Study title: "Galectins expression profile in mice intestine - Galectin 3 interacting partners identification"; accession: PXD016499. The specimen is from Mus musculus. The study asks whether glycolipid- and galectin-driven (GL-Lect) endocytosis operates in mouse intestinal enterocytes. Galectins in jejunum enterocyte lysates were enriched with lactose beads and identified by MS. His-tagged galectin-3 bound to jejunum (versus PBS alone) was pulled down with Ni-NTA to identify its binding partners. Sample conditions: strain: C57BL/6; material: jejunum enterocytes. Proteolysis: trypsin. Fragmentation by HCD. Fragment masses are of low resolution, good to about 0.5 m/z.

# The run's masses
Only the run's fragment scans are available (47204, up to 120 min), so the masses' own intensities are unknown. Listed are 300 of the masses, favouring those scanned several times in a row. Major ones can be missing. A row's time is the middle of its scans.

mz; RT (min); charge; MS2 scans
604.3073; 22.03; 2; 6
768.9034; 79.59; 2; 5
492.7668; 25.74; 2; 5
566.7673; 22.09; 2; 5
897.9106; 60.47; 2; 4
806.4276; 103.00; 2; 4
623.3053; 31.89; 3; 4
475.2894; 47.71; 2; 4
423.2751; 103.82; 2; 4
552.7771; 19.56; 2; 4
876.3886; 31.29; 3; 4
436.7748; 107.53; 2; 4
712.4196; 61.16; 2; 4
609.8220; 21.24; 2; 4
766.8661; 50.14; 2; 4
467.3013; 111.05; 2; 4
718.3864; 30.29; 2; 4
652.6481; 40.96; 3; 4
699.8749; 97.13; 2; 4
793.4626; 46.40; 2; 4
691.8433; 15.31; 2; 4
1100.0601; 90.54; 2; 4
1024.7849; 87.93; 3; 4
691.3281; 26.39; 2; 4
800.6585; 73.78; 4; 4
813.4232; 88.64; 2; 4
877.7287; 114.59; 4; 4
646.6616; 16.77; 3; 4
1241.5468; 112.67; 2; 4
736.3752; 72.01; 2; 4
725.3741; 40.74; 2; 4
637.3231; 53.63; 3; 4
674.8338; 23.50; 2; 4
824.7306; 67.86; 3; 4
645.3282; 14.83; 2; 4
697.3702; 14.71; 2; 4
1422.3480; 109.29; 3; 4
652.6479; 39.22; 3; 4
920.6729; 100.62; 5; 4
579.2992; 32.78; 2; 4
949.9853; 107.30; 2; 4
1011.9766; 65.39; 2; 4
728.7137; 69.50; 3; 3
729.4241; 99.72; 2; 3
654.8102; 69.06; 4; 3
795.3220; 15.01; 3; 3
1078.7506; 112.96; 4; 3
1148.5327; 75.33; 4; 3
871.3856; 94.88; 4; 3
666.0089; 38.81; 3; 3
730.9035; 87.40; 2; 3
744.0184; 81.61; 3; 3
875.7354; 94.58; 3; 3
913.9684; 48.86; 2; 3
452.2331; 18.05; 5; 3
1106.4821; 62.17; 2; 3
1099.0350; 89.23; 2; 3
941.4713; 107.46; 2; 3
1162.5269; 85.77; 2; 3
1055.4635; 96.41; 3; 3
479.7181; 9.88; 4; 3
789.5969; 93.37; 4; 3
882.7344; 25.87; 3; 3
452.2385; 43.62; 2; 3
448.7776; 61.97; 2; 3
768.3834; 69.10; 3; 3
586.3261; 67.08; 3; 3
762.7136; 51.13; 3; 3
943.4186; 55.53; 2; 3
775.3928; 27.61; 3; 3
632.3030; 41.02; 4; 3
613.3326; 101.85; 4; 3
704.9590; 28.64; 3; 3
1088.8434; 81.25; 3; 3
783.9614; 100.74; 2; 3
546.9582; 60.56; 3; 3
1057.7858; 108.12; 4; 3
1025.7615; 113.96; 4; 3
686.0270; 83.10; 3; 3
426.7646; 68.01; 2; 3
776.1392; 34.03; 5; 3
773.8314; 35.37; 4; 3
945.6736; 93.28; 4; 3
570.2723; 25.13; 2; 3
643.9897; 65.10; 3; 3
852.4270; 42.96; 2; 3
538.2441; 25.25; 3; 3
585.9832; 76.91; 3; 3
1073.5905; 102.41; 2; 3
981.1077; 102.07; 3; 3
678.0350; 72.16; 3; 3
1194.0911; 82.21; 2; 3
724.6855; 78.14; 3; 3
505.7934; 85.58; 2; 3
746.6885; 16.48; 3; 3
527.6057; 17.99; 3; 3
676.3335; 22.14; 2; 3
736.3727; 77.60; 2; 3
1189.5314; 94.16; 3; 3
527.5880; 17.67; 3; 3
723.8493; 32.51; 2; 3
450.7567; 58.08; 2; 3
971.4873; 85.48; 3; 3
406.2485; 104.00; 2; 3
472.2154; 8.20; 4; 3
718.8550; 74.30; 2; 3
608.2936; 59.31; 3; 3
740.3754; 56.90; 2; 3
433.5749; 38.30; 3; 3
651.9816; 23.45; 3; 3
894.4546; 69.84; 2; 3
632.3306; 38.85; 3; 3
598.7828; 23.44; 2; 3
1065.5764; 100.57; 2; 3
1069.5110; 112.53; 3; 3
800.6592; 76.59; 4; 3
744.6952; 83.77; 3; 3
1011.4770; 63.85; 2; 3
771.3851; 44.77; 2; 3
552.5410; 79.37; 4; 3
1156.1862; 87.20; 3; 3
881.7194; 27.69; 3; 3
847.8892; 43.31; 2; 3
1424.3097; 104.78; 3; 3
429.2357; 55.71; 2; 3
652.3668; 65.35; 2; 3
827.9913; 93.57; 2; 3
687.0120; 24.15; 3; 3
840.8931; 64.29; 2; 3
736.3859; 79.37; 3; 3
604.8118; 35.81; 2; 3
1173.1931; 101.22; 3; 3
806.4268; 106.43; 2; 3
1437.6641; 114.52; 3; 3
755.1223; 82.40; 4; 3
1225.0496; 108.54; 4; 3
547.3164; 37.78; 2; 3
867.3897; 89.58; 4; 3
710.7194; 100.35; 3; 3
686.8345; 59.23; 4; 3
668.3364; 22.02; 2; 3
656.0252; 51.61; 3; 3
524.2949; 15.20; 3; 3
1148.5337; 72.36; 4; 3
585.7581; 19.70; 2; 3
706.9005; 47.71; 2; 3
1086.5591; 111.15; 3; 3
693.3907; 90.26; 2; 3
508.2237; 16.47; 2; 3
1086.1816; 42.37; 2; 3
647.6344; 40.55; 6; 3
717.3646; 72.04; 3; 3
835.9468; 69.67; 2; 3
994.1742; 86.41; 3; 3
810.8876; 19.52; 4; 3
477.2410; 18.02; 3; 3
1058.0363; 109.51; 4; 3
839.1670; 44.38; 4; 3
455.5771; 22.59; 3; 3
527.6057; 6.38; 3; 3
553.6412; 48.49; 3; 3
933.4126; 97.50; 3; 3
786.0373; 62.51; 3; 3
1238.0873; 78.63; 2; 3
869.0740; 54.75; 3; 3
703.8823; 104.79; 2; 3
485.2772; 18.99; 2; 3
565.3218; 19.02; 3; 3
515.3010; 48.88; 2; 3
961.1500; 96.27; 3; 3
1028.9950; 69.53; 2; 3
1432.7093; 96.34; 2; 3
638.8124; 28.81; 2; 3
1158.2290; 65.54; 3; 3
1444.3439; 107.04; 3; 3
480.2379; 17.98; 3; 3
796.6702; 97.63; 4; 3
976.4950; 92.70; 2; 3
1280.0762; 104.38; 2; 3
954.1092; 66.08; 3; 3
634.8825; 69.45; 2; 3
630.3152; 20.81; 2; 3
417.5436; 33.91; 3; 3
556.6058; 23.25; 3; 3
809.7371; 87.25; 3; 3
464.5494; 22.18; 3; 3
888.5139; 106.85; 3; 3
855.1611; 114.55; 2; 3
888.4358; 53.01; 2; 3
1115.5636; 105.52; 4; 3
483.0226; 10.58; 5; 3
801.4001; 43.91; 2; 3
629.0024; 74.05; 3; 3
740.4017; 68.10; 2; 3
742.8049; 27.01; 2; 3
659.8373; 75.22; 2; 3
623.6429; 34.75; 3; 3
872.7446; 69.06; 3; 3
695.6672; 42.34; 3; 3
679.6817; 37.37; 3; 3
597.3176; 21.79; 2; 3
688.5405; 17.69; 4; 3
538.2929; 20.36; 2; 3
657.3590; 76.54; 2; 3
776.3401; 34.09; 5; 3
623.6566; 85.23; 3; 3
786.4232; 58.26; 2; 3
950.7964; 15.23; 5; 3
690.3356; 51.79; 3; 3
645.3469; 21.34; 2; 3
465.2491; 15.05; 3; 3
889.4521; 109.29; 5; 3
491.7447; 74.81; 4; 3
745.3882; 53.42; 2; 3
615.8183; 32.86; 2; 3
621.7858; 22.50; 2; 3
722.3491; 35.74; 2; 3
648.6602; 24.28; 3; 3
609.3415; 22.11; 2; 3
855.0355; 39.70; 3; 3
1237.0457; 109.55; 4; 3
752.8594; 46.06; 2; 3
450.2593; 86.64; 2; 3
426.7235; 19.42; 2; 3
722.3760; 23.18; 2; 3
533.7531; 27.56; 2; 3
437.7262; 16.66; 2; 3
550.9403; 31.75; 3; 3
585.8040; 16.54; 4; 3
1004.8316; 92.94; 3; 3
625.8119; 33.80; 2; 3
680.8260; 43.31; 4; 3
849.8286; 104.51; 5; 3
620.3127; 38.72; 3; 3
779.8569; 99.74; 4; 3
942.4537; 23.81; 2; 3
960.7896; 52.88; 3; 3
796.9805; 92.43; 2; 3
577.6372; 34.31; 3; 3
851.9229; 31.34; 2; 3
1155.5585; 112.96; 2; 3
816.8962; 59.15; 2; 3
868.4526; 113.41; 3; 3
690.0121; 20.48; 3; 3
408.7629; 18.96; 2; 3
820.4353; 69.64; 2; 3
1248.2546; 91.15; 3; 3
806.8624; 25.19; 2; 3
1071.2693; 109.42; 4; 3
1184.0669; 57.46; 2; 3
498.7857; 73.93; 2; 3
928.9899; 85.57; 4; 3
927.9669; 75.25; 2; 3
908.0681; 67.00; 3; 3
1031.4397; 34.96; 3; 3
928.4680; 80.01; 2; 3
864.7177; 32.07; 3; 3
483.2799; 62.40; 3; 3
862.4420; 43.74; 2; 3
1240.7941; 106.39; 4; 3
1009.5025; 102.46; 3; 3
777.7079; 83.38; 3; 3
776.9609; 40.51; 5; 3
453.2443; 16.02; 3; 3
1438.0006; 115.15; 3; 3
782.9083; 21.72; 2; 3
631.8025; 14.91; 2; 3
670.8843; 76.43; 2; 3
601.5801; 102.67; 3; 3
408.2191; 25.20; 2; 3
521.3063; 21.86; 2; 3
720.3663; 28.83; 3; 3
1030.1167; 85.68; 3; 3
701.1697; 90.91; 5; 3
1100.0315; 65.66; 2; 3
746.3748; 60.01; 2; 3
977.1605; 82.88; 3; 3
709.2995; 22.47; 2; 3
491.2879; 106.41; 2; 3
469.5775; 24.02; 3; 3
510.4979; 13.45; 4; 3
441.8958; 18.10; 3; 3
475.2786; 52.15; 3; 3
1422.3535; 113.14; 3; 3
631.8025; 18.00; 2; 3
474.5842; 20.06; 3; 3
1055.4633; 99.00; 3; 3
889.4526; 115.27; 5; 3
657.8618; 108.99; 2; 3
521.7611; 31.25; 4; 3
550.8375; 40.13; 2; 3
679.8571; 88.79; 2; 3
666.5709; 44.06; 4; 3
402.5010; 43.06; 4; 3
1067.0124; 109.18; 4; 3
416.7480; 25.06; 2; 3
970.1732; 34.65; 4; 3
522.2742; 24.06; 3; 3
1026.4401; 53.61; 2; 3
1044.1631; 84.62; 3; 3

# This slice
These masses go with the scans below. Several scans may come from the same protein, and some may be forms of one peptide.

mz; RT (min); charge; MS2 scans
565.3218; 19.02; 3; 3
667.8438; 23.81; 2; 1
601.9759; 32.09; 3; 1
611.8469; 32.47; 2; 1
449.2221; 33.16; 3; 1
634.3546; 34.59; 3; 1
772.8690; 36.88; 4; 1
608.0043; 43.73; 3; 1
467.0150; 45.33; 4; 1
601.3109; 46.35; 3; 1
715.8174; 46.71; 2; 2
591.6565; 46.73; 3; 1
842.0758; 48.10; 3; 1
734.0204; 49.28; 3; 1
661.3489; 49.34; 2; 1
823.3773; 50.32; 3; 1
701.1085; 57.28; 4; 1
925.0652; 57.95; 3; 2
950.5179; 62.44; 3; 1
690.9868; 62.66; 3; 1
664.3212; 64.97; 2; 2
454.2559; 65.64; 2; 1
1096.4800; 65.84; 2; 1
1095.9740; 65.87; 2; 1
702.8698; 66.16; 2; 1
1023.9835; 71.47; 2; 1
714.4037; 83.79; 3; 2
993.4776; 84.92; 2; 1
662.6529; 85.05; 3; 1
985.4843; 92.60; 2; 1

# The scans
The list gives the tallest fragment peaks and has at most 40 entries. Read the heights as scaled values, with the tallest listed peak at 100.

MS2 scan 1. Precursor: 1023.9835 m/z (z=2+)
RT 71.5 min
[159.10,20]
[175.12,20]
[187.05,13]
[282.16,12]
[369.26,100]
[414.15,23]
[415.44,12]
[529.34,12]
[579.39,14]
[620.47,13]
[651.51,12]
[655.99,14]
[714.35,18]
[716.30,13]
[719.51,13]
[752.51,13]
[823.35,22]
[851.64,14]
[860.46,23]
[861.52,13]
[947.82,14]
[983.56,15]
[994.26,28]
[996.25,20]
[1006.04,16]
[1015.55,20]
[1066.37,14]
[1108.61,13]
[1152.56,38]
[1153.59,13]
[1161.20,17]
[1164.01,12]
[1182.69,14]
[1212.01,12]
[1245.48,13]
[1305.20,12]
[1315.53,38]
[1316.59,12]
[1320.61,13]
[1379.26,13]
Interpreted peaks: 159.10 = a2, 175.12 = y1, 187.05 = b2, 282.16 = b3-H2O, 369.26 = y3, 714.35 = b7-H2O, 860.46 = y7, 861.52 = y7 M+1, 1152.56 = y9, 1153.59 = y9 M+1, 1315.53 = y10, 1316.59 = y10 M+1
Rank 1: SVLGNNFYEYYVNDPPR
Match confidence: 90%
Protein: GTP cyclohydrolase 1 feedback regulatory protein (Gchfr, P99025)

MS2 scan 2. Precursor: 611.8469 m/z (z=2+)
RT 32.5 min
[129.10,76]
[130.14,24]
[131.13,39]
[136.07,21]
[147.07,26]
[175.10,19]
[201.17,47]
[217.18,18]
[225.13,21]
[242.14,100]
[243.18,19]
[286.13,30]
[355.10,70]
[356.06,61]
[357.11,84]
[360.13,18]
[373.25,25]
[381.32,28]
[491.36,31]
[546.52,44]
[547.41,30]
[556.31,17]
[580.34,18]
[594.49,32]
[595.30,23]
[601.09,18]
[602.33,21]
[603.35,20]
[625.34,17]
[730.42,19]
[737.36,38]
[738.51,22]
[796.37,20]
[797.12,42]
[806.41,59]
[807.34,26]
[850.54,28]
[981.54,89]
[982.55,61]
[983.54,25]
Interpreted peaks: 129.10 = y1-H2O, 136.07 = imm Y, 147.07 = y1, 201.17 = y2-NH3, 225.13 = b2-NH3, 242.14 = b2, 355.10 = b3-H2O, 373.25 = b3, 381.32 = y3, 491.36 = y8++, 737.36 = y6, 738.51 = y6 M+1, 850.54 = y7, 981.54 = y8, 982.55 = y8 M+1
Rank 1: LQMILKDYAK
Match confidence: 99%
Protein: Peroxisomal multifunctional enzyme type 2 (Hsd17b4, P51660)

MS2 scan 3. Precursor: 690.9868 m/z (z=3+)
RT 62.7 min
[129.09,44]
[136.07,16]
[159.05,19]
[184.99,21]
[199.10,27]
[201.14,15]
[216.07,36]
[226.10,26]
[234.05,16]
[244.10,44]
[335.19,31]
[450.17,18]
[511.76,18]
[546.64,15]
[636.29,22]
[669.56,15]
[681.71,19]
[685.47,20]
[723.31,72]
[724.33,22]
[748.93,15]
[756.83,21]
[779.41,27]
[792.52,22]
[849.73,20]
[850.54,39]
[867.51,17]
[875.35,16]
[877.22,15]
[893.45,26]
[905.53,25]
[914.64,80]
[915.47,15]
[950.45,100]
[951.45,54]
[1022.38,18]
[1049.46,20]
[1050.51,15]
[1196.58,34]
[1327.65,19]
Interpreted peaks: 129.09 = y1-H2O, 159.05 = imm W, 216.07 = a2, 226.10 = b2-H2O, 234.05 = y2, 244.10 = b2, 335.19 = y3, 450.17 = y4, 511.76 = b9++, 636.29 = y5, 723.31 = y6, 724.33 = y6 M+1, 756.83 = y14++, 792.52 = y15++, 849.73 = y16++, 875.35 = b8, 893.45 = y8, 905.53 = y17-H2O++, 914.64 = y17++, 950.45 = y9, 951.45 = y9 M+1, 1022.38 = b9, 1049.46 = y10, 1050.51 = y10 M+1, 1196.58 = y11, 1327.65 = y12
Rank 1: NEEDAGKMFVGGLSWDTSK
Match confidence: 99%
Protein: Heterogeneous nuclear ribonucleoprotein A/B (Hnrnpab, Q99020)

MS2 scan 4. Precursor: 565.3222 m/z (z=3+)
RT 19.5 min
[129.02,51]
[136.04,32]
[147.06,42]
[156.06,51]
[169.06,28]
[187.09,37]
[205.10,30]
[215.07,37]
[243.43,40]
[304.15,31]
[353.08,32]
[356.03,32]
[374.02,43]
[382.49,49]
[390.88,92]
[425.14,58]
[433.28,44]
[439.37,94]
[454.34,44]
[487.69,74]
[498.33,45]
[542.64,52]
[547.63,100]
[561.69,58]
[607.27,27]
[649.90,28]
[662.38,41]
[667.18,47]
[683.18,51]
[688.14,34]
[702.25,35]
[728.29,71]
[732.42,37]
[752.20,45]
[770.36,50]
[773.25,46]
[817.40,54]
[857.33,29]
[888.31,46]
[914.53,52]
Interpreted peaks: 156.06 = y1, 169.06 = b2-NH3, 390.88 = b7++, 439.37 = b8++, 487.69 = b9++, 607.27 = y5, 662.38 = b12++, 683.18 = b6, 770.36 = b14++, 817.40 = y7, 914.53 = y8
Rank 1: GQDIRIPPPLVHSKH
Match confidence: 99%
Protein: Creatine kinase U-type, mitochondrial (Ckmt1, P30275)

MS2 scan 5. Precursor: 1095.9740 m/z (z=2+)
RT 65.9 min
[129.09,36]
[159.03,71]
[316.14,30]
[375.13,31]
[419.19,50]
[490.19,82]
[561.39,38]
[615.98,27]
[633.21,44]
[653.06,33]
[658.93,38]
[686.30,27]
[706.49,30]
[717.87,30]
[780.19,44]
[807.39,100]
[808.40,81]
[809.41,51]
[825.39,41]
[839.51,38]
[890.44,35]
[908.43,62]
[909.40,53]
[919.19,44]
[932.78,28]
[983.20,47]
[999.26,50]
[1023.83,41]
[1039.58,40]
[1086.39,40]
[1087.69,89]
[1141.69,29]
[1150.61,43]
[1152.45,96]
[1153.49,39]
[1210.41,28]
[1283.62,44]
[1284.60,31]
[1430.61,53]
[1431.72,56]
Interpreted peaks: 159.03 = imm W, 375.13 = b3, 419.19 = y3, 490.19 = y4, 633.21 = b5, 706.49 = y6, 780.19 = y13++, 807.39 = y7, 890.44 = b7-H2O, 908.43 = b7, 1039.58 = b8, 1152.45 = y10, 1153.49 = y10 M+1, 1283.62 = y11, 1284.60 = y11 M+1, 1430.61 = y12, 1431.72 = y12 M+1
Rank 1: GMWEEKFMTEDTTDAPFR
Match confidence: 99%
Protein: Leukocyte elastase inhibitor A (Serpinb1a, Q9D154)

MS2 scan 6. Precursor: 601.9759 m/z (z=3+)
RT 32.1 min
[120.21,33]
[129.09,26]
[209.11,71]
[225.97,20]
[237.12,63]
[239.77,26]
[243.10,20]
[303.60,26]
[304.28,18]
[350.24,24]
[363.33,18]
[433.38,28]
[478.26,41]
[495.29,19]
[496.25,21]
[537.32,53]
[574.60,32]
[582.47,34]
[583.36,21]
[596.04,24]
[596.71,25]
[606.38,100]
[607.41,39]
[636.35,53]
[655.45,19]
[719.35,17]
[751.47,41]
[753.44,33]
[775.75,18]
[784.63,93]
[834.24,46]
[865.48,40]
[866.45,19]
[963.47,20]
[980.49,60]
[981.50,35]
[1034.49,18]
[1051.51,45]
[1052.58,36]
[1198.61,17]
Interpreted peaks: 120.21 = imm F, 129.09 = y1-H2O, 209.11 = a2, 225.97 = y3++, 237.12 = b2, 239.77 = b4++, 303.60 = b5++, 350.24 = b3, 433.38 = y7++, 478.26 = b4, 537.32 = y4, 596.04 = prec-H2O+++, 606.38 = b5, 607.41 = b5 M+1, 636.35 = y5, 719.35 = y12-NH3++ or y12-H2O++, 751.47 = y6, 753.44 = b6, 784.63 = y13++, 834.24 = y14++, 865.48 = y7, 866.45 = y7 M+1, 963.47 = y8-NH3, 980.49 = y8, 981.50 = y8 M+1, 1034.49 = y9-NH3, 1051.51 = y9, 1052.58 = y9 M+1, 1198.61 = y10
Rank 1: HVLQQFADNDVSRFK
Match confidence: 99%
Protein: Peroxisomal multifunctional enzyme type 2 (Hsd17b4, P51660)

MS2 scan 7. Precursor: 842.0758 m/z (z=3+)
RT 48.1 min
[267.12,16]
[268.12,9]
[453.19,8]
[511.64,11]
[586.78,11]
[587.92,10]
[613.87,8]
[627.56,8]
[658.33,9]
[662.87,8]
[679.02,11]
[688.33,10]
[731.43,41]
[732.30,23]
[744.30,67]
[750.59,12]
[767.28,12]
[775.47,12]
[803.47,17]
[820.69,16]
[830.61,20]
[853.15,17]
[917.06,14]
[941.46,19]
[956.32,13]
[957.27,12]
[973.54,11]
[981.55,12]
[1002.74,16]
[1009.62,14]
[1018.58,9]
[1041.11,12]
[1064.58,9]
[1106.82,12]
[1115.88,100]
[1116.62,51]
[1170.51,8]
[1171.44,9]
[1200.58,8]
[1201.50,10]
Interpreted peaks: 267.12 = a2, 511.64 = b13+++, 662.87 = y12++, 731.43 = y7 or y13++, 744.30 = y20+++, 830.61 = y8, 1002.74 = y18++, 1064.58 = y10, 1115.88 = y20++, 1200.58 = b10
Rank 1: FFPENSQGRHPYAYVPFSAGPR
Match confidence: 90%
Protein: Cytochrome P450 4V2 (Cyp4v2, Q9DBW0)

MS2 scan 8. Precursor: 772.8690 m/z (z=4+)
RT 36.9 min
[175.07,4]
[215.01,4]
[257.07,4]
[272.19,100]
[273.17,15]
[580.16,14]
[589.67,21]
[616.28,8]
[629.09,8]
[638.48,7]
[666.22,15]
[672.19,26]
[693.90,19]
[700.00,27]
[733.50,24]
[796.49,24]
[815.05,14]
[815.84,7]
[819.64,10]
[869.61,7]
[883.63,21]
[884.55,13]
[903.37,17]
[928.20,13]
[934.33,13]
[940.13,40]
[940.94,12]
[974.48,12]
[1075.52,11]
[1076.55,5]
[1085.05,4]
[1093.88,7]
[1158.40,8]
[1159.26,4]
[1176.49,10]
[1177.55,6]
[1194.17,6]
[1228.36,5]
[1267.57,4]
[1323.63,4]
Interpreted peaks: 175.07 = y1, 257.07 = a4, 272.19 = y2, 589.67 = b16+++, 616.28 = y5, 638.48 = b17+++, 672.19 = b18+++, 733.50 = b14++, 815.05 = b15++, 883.63 = b16++, 903.37 = y8, 940.13 = b26+++, 974.48 = y9, 1075.52 = y10, 1076.55 = y10 M+1, 1176.49 = y11, 1323.63 = y12
Rank 1: GGGIAHKDLDRVMDYHFTTAEASTQDPR
Match confidence: 90%
Protein: Branched-chain alpha-ketoacid dehydrogenase kinase (Bckdk, O55028)

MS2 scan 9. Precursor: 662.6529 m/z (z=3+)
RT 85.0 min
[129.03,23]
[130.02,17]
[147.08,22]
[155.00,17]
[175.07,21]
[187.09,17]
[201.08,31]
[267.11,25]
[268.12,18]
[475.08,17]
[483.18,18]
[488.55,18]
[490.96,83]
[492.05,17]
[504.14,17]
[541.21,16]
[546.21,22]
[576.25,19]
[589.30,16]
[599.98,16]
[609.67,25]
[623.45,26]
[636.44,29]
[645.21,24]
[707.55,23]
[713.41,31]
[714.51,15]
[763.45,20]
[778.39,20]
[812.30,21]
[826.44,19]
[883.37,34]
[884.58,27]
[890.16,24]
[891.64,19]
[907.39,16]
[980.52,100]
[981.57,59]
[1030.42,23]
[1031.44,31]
Interpreted peaks: 129.03 = y1-H2O, 147.08 = y1, 201.08 = b2-H2O or y2-NH3, 490.96 = y9++, 504.14 = b10++, 576.25 = b6-H2O, 713.41 = y6, 714.51 = y6 M+1, 778.39 = b8, 826.44 = y7, 883.37 = y8, 907.39 = b9, 980.52 = y9, 981.57 = y9 M+1
Rank 1: SMM(ox)NGGLAEVPGLSFNFAK
Match confidence: 70%
Other possibilities: SM(ox)MNGGLAEVPGLSFNFAK (prob. 30%)
Protein: Peroxisomal multifunctional enzyme type 2 (Hsd17b4, P51660)

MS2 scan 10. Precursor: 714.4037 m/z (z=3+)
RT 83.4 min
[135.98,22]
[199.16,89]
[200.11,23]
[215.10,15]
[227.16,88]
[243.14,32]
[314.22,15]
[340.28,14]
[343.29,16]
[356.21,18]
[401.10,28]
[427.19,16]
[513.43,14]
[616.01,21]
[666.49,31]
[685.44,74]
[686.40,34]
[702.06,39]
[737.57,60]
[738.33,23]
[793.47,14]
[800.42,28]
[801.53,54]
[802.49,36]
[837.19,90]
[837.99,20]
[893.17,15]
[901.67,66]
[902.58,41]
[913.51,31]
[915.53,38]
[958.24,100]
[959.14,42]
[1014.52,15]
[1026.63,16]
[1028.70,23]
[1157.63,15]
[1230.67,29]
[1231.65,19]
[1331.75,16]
Interpreted peaks: 199.16 = a2, 227.16 = b2, 340.28 = b3, 616.01 = y11++, 666.49 = y12++, 685.44 = y6, 686.40 = y6 M+1, 702.06 = y13++, 737.57 = y14++, 793.47 = b8-NH3, 800.42 = y7, 801.53 = y15++, 837.19 = y16++, 901.67 = y17++, 913.51 = y8, 958.24 = y18++, 1014.52 = y19++, 1026.63 = y9, 1230.67 = y11, 1231.65 = y11 M+1, 1331.75 = y12
Rank 1: LLLEAQAATGFLLDPVKGER
Match confidence: 99%
Protein: Plectin (Plec, Q9QXS1)

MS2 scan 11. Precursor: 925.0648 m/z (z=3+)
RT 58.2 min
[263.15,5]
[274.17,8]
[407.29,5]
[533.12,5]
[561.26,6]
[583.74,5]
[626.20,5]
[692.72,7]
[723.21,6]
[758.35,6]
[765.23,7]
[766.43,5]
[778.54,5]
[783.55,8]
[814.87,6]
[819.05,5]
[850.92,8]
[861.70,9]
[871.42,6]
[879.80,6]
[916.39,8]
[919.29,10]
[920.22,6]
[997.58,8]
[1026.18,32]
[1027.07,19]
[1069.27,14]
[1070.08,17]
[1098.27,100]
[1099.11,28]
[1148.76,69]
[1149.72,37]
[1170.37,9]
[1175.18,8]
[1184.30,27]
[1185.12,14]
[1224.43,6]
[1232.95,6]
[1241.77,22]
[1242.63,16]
Interpreted peaks: 274.17 = b3-H2O, 407.29 = b4, 561.26 = b6-H2O, 723.21 = b8, 814.87 = y15++, 819.05 = b17-H2O++, 919.29 = prec-H2O+++, 997.58 = y18++, 1026.18 = y19++, 1069.27 = y20++, 1098.27 = y21++, 1148.76 = y22++, 1175.18 = y23-H2O++, 1184.30 = y23++, 1241.77 = y24++
Rank 1: GSFDATGSGFSMTFSSSSYSSSGYGRR
Match confidence: 90%
Protein: Plectin (Plec, Q9QXS1)

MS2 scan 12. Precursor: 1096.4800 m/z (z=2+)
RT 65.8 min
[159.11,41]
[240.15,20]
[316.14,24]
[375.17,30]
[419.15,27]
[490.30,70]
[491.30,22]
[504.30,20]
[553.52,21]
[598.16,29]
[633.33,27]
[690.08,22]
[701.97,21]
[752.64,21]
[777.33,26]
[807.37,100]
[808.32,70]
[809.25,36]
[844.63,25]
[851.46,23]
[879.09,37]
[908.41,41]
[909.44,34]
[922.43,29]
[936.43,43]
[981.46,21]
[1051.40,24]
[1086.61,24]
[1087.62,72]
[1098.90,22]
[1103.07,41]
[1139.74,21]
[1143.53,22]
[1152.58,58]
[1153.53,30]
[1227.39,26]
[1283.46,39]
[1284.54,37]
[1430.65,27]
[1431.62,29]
Interpreted peaks: 159.11 = imm W, 375.17 = b3, 419.15 = y3, 490.30 = y4, 491.30 = y4 M+1, 504.30 = b4, 633.33 = b5, 807.37 = y7, 844.63 = y14++, 851.46 = b14++, 908.41 = b7, 922.43 = y8, 1051.40 = y9, 1152.58 = y10, 1153.53 = y10 M+1, 1283.46 = y11, 1284.54 = y11 M+1, 1430.65 = y12, 1431.62 = y12 M+1
Rank 1: GMWEEKFMTEDTTDAPFR selected as M+1
Match confidence: 99%
Protein: Leukocyte elastase inhibitor A (Serpinb1a, Q9D154)

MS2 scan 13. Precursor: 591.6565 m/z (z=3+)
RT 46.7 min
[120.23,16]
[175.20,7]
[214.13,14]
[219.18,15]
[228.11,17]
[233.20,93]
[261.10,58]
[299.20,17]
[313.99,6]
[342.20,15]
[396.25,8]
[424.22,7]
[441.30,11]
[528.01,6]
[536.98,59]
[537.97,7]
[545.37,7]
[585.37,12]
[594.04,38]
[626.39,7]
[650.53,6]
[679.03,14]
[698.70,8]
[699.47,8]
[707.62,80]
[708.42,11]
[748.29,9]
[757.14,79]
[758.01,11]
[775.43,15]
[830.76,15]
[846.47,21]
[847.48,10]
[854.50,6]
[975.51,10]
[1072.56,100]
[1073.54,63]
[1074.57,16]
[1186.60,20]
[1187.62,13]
Interpreted peaks: 120.23 = imm F, 175.20 = y1, 233.20 = a2, 261.10 = b2, 342.20 = b3-H2O, 396.25 = y10+++, 424.22 = y7++, 528.01 = y9-H2O++, 536.98 = y9++, 545.37 = y4, 594.04 = y10++, 650.53 = y11++, 679.03 = y12++, 707.62 = y13++, 757.14 = y14++, 775.43 = y6, 830.76 = y15++, 846.47 = y7, 847.48 = y7 M+1, 975.51 = y8, 1072.56 = y9, 1073.54 = y9 M+1, 1186.60 = y10, 1187.62 = y10 M+1
Rank 1: IFVGGLNPEATEEKIR
Match confidence: 99%
Protein: Heterogeneous nuclear ribonucleoprotein A/B (Hnrnpab, Q99020)

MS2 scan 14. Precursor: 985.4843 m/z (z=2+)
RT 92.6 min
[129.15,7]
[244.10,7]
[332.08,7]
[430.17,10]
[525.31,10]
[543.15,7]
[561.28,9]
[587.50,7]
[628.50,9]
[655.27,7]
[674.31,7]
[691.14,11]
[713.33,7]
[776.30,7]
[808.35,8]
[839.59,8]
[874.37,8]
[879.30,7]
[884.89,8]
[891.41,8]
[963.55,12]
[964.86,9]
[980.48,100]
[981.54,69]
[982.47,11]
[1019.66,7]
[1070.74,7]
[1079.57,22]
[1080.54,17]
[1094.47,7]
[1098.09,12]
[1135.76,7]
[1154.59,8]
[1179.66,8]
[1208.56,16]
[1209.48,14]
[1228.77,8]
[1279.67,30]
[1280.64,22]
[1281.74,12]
Interpreted peaks: 129.15 = y1-H2O, 332.08 = b3-H2O, 561.28 = b6-NH3, 674.31 = b7-NH3, 691.14 = b7, 713.33 = y6, 808.35 = y7-H2O, 874.37 = b9-NH3, 891.41 = b9, 963.55 = y9-NH3, 980.48 = y9, 981.54 = y9 M+1, 1079.57 = y10, 1080.54 = y10 M+1, 1208.56 = y11, 1209.48 = y11 M+1, 1279.67 = y12, 1280.64 = y12 M+1
Rank 1: SMMNGGLAEVPGLSFNFAK
Match confidence: 90%
Protein: Peroxisomal multifunctional enzyme type 2 (Hsd17b4, P51660)

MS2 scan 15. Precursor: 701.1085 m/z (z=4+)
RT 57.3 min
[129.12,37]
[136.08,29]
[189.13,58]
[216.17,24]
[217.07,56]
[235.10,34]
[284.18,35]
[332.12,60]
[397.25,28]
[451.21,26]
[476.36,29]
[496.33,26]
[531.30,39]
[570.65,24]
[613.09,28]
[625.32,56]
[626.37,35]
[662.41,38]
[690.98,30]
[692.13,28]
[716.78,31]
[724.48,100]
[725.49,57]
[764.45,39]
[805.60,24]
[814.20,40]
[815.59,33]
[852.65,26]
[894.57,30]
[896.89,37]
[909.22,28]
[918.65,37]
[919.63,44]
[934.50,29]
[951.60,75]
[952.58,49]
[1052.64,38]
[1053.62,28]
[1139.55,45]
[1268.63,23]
Interpreted peaks: 129.12 = y1-H2O, 189.13 = a2, 217.07 = b2, 284.18 = y2, 332.12 = b3, 397.25 = y3, 451.21 = a4, 476.36 = y9++, 496.33 = y4, 570.65 = y11++, 613.09 = y17+++, 625.32 = y5, 724.48 = y6, 725.49 = y6 M+1, 894.57 = y8, 896.89 = y25+++, 918.65 = y17++, 934.50 = y9-NH3, 951.60 = y9, 952.58 = y9 M+1, 1052.64 = y10, 1053.62 = y10 M+1, 1139.55 = y11, 1268.63 = y12
Rank 1: ICDFSNASKPQTIQESTGGIVEVLHK
Match confidence: 90%
Protein: Peroxisomal multifunctional enzyme type 2 (Hsd17b4, P51660)

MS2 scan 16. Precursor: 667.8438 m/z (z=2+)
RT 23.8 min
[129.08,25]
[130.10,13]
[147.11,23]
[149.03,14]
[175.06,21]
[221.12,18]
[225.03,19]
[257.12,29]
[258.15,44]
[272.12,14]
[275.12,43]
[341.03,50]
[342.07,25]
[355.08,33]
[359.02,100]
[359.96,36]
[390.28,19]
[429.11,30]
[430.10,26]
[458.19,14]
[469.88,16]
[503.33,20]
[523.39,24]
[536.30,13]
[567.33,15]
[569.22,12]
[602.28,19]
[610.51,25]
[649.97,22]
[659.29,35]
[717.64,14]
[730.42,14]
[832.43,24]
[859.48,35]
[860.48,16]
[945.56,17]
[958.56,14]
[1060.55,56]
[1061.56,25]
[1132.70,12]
Interpreted peaks: 129.08 = y1-H2O, 147.11 = y1, 175.06 = a2, 257.12 = y2-H2O, 258.15 = y2-NH3, 272.12 = b3-H2O, 275.12 = y2, 390.28 = y3, 458.19 = b5-H2O, 503.33 = y4, 523.39 = y9++, 602.28 = y5, 610.51 = y11++, 659.29 = prec-H2O++, 730.42 = y6, 832.43 = b8, 859.48 = y7, 860.48 = y7 M+1, 945.56 = b9, 958.56 = y8, 1060.55 = b10, 1061.56 = b10 M+1, 1132.70 = y10
Rank 1: DSSSVEKVLDQK
Match confidence: 99%
Protein: Heterogeneous nuclear ribonucleoprotein A/B (Hnrnpab, Q99020)

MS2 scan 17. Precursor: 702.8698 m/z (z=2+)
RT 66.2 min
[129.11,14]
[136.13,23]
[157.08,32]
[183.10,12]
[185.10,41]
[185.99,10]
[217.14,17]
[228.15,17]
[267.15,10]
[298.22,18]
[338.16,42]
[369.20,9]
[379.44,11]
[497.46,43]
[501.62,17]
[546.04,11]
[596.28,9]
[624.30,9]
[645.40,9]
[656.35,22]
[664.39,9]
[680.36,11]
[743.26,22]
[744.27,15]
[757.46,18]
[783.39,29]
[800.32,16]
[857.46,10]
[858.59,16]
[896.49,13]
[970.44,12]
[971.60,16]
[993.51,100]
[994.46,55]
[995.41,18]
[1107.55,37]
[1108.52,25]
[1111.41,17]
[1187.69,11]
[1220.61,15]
Interpreted peaks: 136.13 = imm Y, 157.08 = a2 or y1-H2O, 185.10 = b2, 298.22 = b3, 338.16 = y2, 497.46 = y8++, 680.36 = y5, 783.39 = y6, 896.49 = y7, 993.51 = y8, 994.46 = y8 M+1, 1107.55 = y9, 1108.52 = y9 M+1, 1220.61 = y10
Rank 1: AILNPLCQVDYR
Match confidence: 90%
Protein: Protein transport protein Sec23B (Sec23b, Q9D662)

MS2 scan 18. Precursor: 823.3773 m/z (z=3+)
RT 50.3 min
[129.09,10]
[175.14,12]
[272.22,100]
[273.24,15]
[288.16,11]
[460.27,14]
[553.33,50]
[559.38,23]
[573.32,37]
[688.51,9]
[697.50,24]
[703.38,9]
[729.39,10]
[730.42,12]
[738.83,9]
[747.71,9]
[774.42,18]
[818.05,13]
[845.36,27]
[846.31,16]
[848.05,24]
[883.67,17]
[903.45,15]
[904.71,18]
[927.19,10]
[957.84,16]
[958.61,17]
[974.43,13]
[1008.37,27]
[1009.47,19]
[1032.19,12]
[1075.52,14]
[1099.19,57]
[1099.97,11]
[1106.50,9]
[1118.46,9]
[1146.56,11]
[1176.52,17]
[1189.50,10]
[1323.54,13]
Relative to scan 8, this peptide measures about 620.34 Da lighter. The peaks in common include that scan's y1, y2, y8, y9, y10, y11 and y12. Moved by the same mass, divided by the ion's charge: that scan's b16++ to 573.32 (b9++ here).
Interpreted peaks: 175.14 = y1, 272.22 = y2, 573.32 = b9++, 688.51 = b11-H2O++, 697.50 = b11++, 703.38 = y6, 730.42 = b6, 738.83 = b12-H2O++, 747.71 = b12++ or y19+++, 774.42 = y7, 845.36 = b7, 846.31 = b7 M+1, 848.05 = b14++, 883.67 = b15++, 903.45 = y8, 927.19 = b16++, 974.43 = y9, 1008.37 = b8, 1009.47 = b8 M+1, 1075.52 = y10, 1099.19 = b19++, 1176.52 = y11, 1323.54 = y12
Rank 1: DLDRVMDYHFTTAEASTQDPR
Match confidence: 99%
Protein: Branched-chain alpha-ketoacid dehydrogenase kinase (Bckdk, O55028)

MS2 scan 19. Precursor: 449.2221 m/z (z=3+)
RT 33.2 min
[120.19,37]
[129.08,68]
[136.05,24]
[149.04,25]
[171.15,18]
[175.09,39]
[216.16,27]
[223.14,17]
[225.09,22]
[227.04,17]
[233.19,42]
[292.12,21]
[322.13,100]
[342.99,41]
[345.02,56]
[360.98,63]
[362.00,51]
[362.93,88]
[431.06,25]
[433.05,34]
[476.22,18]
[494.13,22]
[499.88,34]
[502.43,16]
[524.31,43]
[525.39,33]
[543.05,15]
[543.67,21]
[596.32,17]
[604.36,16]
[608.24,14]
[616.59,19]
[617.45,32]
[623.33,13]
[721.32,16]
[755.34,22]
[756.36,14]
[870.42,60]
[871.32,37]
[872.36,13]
Interpreted peaks: 120.19 = imm F, 175.09 = y1, 233.19 = a2, 322.13 = y2, 476.22 = b4, 494.13 = y4, 499.88 = y8++, 543.67 = y9++, 608.24 = y5, 616.59 = y10++, 721.32 = b6-NH3, 755.34 = y6, 756.36 = y6 M+1, 870.42 = y7, 871.32 = y7 M+1
Rank 1: IFSKDFNGDFR
Match confidence: 99%
Protein: Protein transport protein Sec23B (Sec23b, Q9D662)

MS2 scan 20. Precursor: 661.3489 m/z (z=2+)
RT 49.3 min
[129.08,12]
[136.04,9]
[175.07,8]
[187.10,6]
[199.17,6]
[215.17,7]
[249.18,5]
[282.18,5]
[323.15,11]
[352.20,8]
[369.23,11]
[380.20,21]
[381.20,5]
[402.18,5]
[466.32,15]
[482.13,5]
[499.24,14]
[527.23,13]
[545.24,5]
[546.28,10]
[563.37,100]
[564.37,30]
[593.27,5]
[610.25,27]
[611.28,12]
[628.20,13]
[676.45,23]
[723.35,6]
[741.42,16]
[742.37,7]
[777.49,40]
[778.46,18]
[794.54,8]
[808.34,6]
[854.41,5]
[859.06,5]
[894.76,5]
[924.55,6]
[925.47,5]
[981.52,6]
Interpreted peaks: 175.07 = y1, 199.17 = a2, 323.15 = b3-H2O, 352.20 = y3-NH3, 369.23 = y3, 380.20 = b4-H2O, 466.32 = y4, 527.23 = b5-H2O, 545.24 = b5, 546.28 = y5-NH3, 563.37 = y5, 564.37 = y5 M+1, 628.20 = b6-H2O, 676.45 = y6, 741.42 = b7-H2O, 777.49 = y7, 778.46 = y7 M+1, 924.55 = y8, 981.52 = y9
Rank 1: EPNGFTLPPPPR
Match confidence: 99%
Protein: Epidermal growth factor receptor kinase substrate 8-like protein 3 (Eps8l3, Q91WL0)

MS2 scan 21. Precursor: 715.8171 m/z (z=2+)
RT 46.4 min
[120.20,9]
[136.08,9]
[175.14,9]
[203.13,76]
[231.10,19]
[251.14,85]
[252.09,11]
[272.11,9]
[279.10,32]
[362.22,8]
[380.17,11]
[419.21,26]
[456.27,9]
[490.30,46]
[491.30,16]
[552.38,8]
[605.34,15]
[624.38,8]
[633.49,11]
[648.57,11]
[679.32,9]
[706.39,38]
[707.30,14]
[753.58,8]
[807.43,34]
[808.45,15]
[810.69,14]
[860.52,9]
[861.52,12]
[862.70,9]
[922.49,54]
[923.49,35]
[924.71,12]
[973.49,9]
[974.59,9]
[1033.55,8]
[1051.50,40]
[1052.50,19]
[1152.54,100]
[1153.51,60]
Against scan 5, this peptide measures about 760.31 Da lighter. Shared peaks include scan 5's y3, y4, y6, y7 and y10. Moved by the same mass: scan 5's b8 to 279.10 (b2 here).
Interpreted peaks: 175.14 = y1, 251.14 = a2, 279.10 = b2, 362.22 = b3-H2O, 380.17 = b3, 419.21 = y3, 490.30 = y4, 605.34 = y5, 624.38 = b5, 633.49 = y11-H2O++, 706.39 = y6, 807.43 = y7, 808.45 = y7 M+1, 922.49 = y8, 923.49 = y8 M+1, 1033.55 = y9-H2O, 1051.50 = y9, 1052.50 = y9 M+1, 1152.54 = y10, 1153.51 = y10 M+1
Rank 1: FMTEDTTDAPFR
Match confidence: 99%
Protein: Leukocyte elastase inhibitor A (Serpinb1a, Q9D154)

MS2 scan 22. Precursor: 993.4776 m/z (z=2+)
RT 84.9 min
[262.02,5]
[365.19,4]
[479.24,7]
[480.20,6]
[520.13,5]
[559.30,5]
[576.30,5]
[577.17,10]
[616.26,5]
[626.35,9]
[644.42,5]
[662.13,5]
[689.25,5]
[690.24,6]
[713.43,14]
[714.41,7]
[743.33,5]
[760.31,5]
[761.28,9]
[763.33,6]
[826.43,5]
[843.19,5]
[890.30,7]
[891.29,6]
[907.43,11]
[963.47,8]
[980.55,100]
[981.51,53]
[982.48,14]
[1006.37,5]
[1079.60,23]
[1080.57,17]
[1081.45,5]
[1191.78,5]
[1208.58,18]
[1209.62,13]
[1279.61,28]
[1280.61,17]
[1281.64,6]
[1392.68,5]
Compared with scan 14, the neutral mass is about 15.99 Da heavier. Shared peaks include that scan's y6, y9, y10, y11 and y12. Moved by the same mass: that scan's b9 to 907.43.
Interpreted peaks: 365.19 = y3, 479.24 = y4, 480.20 = b4, 520.13 = b5-NH3, 576.30 = b6-H2O, 577.17 = b6-NH3, 626.35 = y5, 689.25 = b7-H2O, 690.24 = b7-NH3, 713.43 = y6, 714.41 = y6 M+1, 760.31 = b8-H2O, 761.28 = b8-NH3, 826.43 = y7, 890.30 = b9-NH3, 907.43 = b9, 963.47 = y9-NH3, 980.55 = y9, 981.51 = y9 M+1, 1006.37 = b10, 1079.60 = y10, 1080.57 = y10 M+1, 1208.58 = y11, 1209.62 = y11 M+1, 1279.61 = y12, 1280.61 = y12 M+1, 1392.68 = y13
Rank 1: SMM(ox)NGGLAEVPGLSFNFAK
Match confidence: 65%
Other possibilities: SM(ox)MNGGLAEVPGLSFNFAK (prob. 35%)
Protein: Peroxisomal multifunctional enzyme type 2 (Hsd17b4, P51660)

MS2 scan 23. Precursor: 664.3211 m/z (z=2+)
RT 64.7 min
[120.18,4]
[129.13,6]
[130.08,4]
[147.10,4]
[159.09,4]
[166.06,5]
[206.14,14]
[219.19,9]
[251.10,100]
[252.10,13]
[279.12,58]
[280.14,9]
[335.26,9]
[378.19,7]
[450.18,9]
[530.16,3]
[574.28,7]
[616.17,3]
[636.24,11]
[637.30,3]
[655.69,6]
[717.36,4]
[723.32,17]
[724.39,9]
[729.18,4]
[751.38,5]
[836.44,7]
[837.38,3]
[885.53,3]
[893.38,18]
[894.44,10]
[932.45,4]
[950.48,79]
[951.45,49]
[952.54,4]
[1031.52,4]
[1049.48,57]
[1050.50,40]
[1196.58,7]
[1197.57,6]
Against scan 3, the neutral mass is about 743.31 Da lighter. Recurring here: scan 3's y3, y4, y5, y6, y8, y9, y10 and y11. Moved by the same mass: that scan's b9 to 279.12 (b2 here).
Interpreted peaks: 120.18 = imm F, 129.13 = y1-H2O, 147.10 = y1, 159.09 = imm W, 251.10 = a2, 279.12 = b2, 335.26 = y3, 378.19 = b3, 450.18 = y4, 636.24 = y5, 637.30 = y5 M+1, 723.32 = y6, 724.39 = y6 M+1, 836.44 = y7, 837.38 = y7 M+1, 893.38 = y8, 894.44 = y8 M+1, 932.45 = y9-H2O, 950.48 = y9, 951.45 = y9 M+1, 1031.52 = y10-H2O, 1049.48 = y10, 1050.50 = y10 M+1, 1196.58 = y11, 1197.57 = y11 M+1
Rank 1: MFVGGLSWDTSK
Match confidence: 99%
Protein: Heterogeneous nuclear ribonucleoprotein A/B (Hnrnpab, Q99020)

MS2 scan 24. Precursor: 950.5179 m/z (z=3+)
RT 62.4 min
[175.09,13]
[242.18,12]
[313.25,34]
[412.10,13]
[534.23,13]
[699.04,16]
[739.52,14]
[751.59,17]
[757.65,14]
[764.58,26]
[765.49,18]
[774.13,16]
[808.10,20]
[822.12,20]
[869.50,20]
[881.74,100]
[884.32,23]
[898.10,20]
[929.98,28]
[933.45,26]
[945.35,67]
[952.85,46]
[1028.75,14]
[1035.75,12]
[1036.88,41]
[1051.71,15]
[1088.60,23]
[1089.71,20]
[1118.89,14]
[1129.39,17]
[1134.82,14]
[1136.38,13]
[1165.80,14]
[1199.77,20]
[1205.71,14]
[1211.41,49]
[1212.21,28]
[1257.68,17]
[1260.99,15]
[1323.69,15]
Interpreted peaks: 175.09 = y1, 242.18 = b3, 313.25 = b4, 412.10 = b5, 764.58 = b15++, 822.12 = b16++, 881.74 = y16++, 929.98 = y17-H2O++, 1035.75 = y9, 1088.60 = b11, 1089.71 = b11 M+1, 1129.39 = b22++, 1136.38 = y10
Rank 1: AAVAVPNRPPDAVLRDATSLNQAALYR
Match confidence: 90%
Protein: Peroxisomal multifunctional enzyme type 2 (Hsd17b4, P51660)

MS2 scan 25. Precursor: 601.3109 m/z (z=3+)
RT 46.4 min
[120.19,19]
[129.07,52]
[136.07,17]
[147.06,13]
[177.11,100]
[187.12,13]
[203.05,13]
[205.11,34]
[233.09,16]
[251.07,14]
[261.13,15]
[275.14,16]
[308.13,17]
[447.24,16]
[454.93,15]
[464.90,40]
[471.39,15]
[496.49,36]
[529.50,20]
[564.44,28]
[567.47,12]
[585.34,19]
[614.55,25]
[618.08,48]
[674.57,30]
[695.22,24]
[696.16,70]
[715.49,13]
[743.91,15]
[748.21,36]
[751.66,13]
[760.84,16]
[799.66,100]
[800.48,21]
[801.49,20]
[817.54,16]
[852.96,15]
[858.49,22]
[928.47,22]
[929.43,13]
Interpreted peaks: 120.19 = imm F, 129.07 = y1-H2O, 147.06 = y1, 177.11 = a2, 187.12 = b2-H2O, 205.11 = b2, 275.14 = y2, 308.13 = b3, 471.39 = y4, 567.47 = y9++, 618.08 = y10++, 674.57 = y11++, 748.21 = y12++, 799.66 = y13++, 858.49 = y7
Rank 1: GFCFITFKEEEPVKK
Match confidence: 90%
Protein: Heterogeneous nuclear ribonucleoprotein D0 (Hnrnpd, Q60668)

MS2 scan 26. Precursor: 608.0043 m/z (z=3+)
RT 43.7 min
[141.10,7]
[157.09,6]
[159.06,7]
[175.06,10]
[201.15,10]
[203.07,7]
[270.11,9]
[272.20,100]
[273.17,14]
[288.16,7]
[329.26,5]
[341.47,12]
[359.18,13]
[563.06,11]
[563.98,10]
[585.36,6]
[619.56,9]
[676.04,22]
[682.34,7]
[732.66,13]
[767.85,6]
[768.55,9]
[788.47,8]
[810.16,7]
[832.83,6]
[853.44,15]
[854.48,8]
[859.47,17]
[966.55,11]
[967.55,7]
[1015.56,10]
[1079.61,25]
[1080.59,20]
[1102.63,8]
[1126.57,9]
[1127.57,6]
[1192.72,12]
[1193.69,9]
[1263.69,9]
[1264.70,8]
Interpreted peaks: 141.10 = b2-H2O, 157.09 = y1-H2O, 159.06 = b2, 175.06 = y1, 270.11 = b3-H2O, 272.20 = y2, 288.16 = b3, 359.18 = b4, 563.06 = y9++ or b11-H2O++, 585.36 = b6, 619.56 = y10++, 676.04 = y11++, 732.66 = y12++, 832.83 = y14++
Rank 1: GTEAIIIPYALHRDPR
Match confidence: 99%
Protein: Cytochrome P450 4V2 (Cyp4v2, Q9DBW0)

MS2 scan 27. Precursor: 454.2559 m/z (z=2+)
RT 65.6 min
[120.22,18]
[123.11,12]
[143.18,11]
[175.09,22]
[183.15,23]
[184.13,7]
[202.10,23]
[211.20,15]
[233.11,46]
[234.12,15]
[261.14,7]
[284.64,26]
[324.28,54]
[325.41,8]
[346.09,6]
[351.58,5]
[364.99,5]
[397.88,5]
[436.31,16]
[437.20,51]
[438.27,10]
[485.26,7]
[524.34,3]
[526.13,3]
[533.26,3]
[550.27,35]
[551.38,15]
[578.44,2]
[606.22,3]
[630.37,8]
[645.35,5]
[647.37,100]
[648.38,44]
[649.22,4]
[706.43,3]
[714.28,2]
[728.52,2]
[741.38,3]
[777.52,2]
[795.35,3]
Interpreted peaks: 175.09 = y1, 233.11 = a2, 261.14 = b2, 324.28 = y5++, 437.20 = y3, 438.27 = y3 M+1, 533.26 = y4-NH3, 550.27 = y4, 551.38 = y4 M+1, 630.37 = y5-NH3, 647.37 = y5, 648.38 = y5 M+1
Rank 1: FLPLFDR
Match confidence: 75%
Protein: 10 kDa heat shock protein, mitochondrial (Hspe1, Q64433), if the peptide is right

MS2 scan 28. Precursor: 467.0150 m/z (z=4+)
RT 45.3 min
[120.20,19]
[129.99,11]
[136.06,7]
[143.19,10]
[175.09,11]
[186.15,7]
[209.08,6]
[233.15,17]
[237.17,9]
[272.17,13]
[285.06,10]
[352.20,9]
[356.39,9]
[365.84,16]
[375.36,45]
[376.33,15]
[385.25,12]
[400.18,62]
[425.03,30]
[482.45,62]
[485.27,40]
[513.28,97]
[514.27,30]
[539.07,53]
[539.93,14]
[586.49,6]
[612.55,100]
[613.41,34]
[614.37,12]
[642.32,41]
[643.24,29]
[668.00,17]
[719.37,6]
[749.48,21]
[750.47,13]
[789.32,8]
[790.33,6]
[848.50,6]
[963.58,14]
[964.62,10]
Interpreted peaks: 120.20 = imm F, 175.09 = y1, 272.17 = y2, 375.36 = y6++, 385.25 = y3, 400.18 = b3, 425.03 = y7++, 482.45 = y8++, 485.27 = a4, 513.28 = b4 or y4, 539.07 = y9++, 612.55 = y10++ or y5, 642.32 = b5, 668.00 = b11-H2O++ or y11-H2O++, 749.48 = y6, 750.47 = y6 M+1, 789.32 = b6, 848.50 = y7, 963.58 = y8, 964.62 = y8 M+1
Rank 1: RENLEFIDVHVKLPR
Match confidence: 99%
Protein: Leukocyte elastase inhibitor A (Serpinb1a, Q9D154)

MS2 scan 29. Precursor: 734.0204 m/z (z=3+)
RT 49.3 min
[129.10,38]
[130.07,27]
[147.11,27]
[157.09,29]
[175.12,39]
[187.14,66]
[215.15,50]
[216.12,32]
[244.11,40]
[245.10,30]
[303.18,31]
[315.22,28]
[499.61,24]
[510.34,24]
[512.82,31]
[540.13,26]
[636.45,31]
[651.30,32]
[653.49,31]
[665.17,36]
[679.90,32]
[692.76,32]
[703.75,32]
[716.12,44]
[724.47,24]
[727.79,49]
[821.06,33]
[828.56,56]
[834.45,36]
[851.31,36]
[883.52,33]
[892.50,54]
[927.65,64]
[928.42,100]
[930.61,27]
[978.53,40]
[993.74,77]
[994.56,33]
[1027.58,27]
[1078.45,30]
Interpreted peaks: 129.10 = y1-H2O, 147.11 = y1, 244.11 = b2, 540.13 = y10++, 727.79 = prec-H2O+++, 821.06 = y15++, 851.31 = y7, 978.53 = y18++, 1078.45 = y10
Rank 1: NEEDAGKMFVGGLSWDTSKK selected as M+1
Match confidence: 85%
Protein: Heterogeneous nuclear ribonucleoprotein A/B (Hnrnpab, Q99020)

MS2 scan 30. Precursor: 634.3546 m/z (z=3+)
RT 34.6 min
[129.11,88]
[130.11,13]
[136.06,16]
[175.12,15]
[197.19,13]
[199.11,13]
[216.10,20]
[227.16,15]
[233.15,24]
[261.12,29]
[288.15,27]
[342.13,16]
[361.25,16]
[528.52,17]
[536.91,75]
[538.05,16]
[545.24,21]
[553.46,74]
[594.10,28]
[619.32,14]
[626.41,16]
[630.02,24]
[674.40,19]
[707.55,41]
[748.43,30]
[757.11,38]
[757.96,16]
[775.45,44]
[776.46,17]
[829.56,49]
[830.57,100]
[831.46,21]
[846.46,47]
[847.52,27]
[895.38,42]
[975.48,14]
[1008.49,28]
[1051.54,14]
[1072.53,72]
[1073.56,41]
Compared with scan 13, this peptide measures about 128.09 Da heavier. Recurring here: scan 13's y7, y8, y9, y9++, y10++, y13++, y14++ and y15++.
Interpreted peaks: 175.12 = y1, 288.15 = y2, 361.25 = a3, 528.52 = b10++, 536.91 = y9++, 545.24 = y4 or b5, 594.10 = y10++, 674.40 = y5, 707.55 = y13++, 757.11 = y14++, 775.45 = y6, 776.46 = y6 M+1, 829.56 = b8, 830.57 = y15++, 846.46 = y7, 847.52 = y7 M+1, 975.48 = y8, 1072.53 = y9, 1073.56 = y9 M+1
Rank 1: KIFVGGLNPEATEEKIR
Match confidence: 99%
Protein: Heterogeneous nuclear ribonucleoprotein A/B (Hnrnpab, Q99020)

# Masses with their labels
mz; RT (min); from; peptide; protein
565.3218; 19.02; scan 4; GQDIRIPPPLVHSKH; Ckmt1
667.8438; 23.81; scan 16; DSSSVEKVLDQK; Hnrnpab
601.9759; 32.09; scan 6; HVLQQFADNDVSRFK; Hsd17b4
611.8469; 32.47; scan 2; LQMILKDYAK; Hsd17b4
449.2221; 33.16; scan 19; IFSKDFNGDFR; Sec23b
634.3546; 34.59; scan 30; KIFVGGLNPEATEEKIR; Hnrnpab
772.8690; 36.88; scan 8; GGGIAHKDLDRVMDYHFTTAEASTQDPR; Bckdk
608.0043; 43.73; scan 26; GTEAIIIPYALHRDPR; Cyp4v2
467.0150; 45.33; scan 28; RENLEFIDVHVKLPR; Serpinb1a
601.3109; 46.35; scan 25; GFCFITFKEEEPVKK; Hnrnpd
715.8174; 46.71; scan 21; FMTEDTTDAPFR; Serpinb1a
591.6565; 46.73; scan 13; IFVGGLNPEATEEKIR; Hnrnpab
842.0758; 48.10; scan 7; FFPENSQGRHPYAYVPFSAGPR; Cyp4v2
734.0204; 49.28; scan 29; NEEDAGKMFVGGLSWDTSKK selected as M+1; Hnrnpab
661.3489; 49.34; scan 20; EPNGFTLPPPPR; Eps8l3
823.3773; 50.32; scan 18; DLDRVMDYHFTTAEASTQDPR; Bckdk
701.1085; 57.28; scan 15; ICDFSNASKPQTIQESTGGIVEVLHK; Hsd17b4
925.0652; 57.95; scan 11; GSFDATGSGFSMTFSSSSYSSSGYGRR; Plec
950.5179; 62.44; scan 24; AAVAVPNRPPDAVLRDATSLNQAALYR; Hsd17b4
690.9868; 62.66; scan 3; NEEDAGKMFVGGLSWDTSK; Hnrnpab
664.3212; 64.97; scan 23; MFVGGLSWDTSK; Hnrnpab
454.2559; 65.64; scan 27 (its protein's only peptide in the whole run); FLPLFDR (uncertain); Hspe1, if the peptide is right (rests on one peptide)
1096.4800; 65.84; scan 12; GMWEEKFMTEDTTDAPFR selected as M+1; Serpinb1a
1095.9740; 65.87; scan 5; GMWEEKFMTEDTTDAPFR; Serpinb1a
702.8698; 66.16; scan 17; AILNPLCQVDYR; Sec23b
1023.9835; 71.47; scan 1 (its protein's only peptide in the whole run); SVLGNNFYEYYVNDPPR; Gchfr (rests on one peptide)
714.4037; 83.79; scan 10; LLLEAQAATGFLLDPVKGER; Plec
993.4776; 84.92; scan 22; SMM(ox)NGGLAEVPGLSFNFAK (site uncertain); Hsd17b4
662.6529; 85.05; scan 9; SMM(ox)NGGLAEVPGLSFNFAK (site uncertain); Hsd17b4
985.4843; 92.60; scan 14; SMMNGGLAEVPGLSFNFAK; Hsd17b4

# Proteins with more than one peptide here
- Scans 2, 6, 9, 14, 15, 22 and 24: 5 peptides of Peroxisomal multifunctional enzyme type 2 (Hsd17b4, P51660). These scans cover residues 276-301, 384-402, 479-505, 542-556 and 725-734 of its 735 residues.
- Scans 3, 13, 16, 23, 29 and 30: 6 peptides of Heterogeneous nuclear ribonucleoprotein A/B (Hnrnpab, Q99020). These scans cover residues 70-89, 125-136 and 160-176 of its 285 residues.
- Scans 5, 12, 21 and 28: 3 peptides of Leukocyte elastase inhibitor A (Serpinb1a, Q9D154). These scans cover residues 169-186 and 261-275 of its 379 residues.
- Scans 7 and 26: 2 peptides of Cytochrome P450 4V2 (Cyp4v2, Q9DBW0). These scans cover residues 416-431 and 444-465 of its 525 residues.
- Scans 8 and 18: 2 peptides of Branched-chain alpha-ketoacid dehydrogenase kinase (Bckdk, O55028). These scans cover residues 317-344 of its 412 residues.
- Scans 10 and 11: 2 peptides of Plectin (Plec, Q9QXS1). These scans cover residues 3866-3885 and 4648-4674 of its 4691 residues.
- Scans 17 and 19: 2 peptides of Protein transport protein Sec23B (Sec23b, Q9D662). These scans cover residues 68-79 and 391-401 of its 767 residues.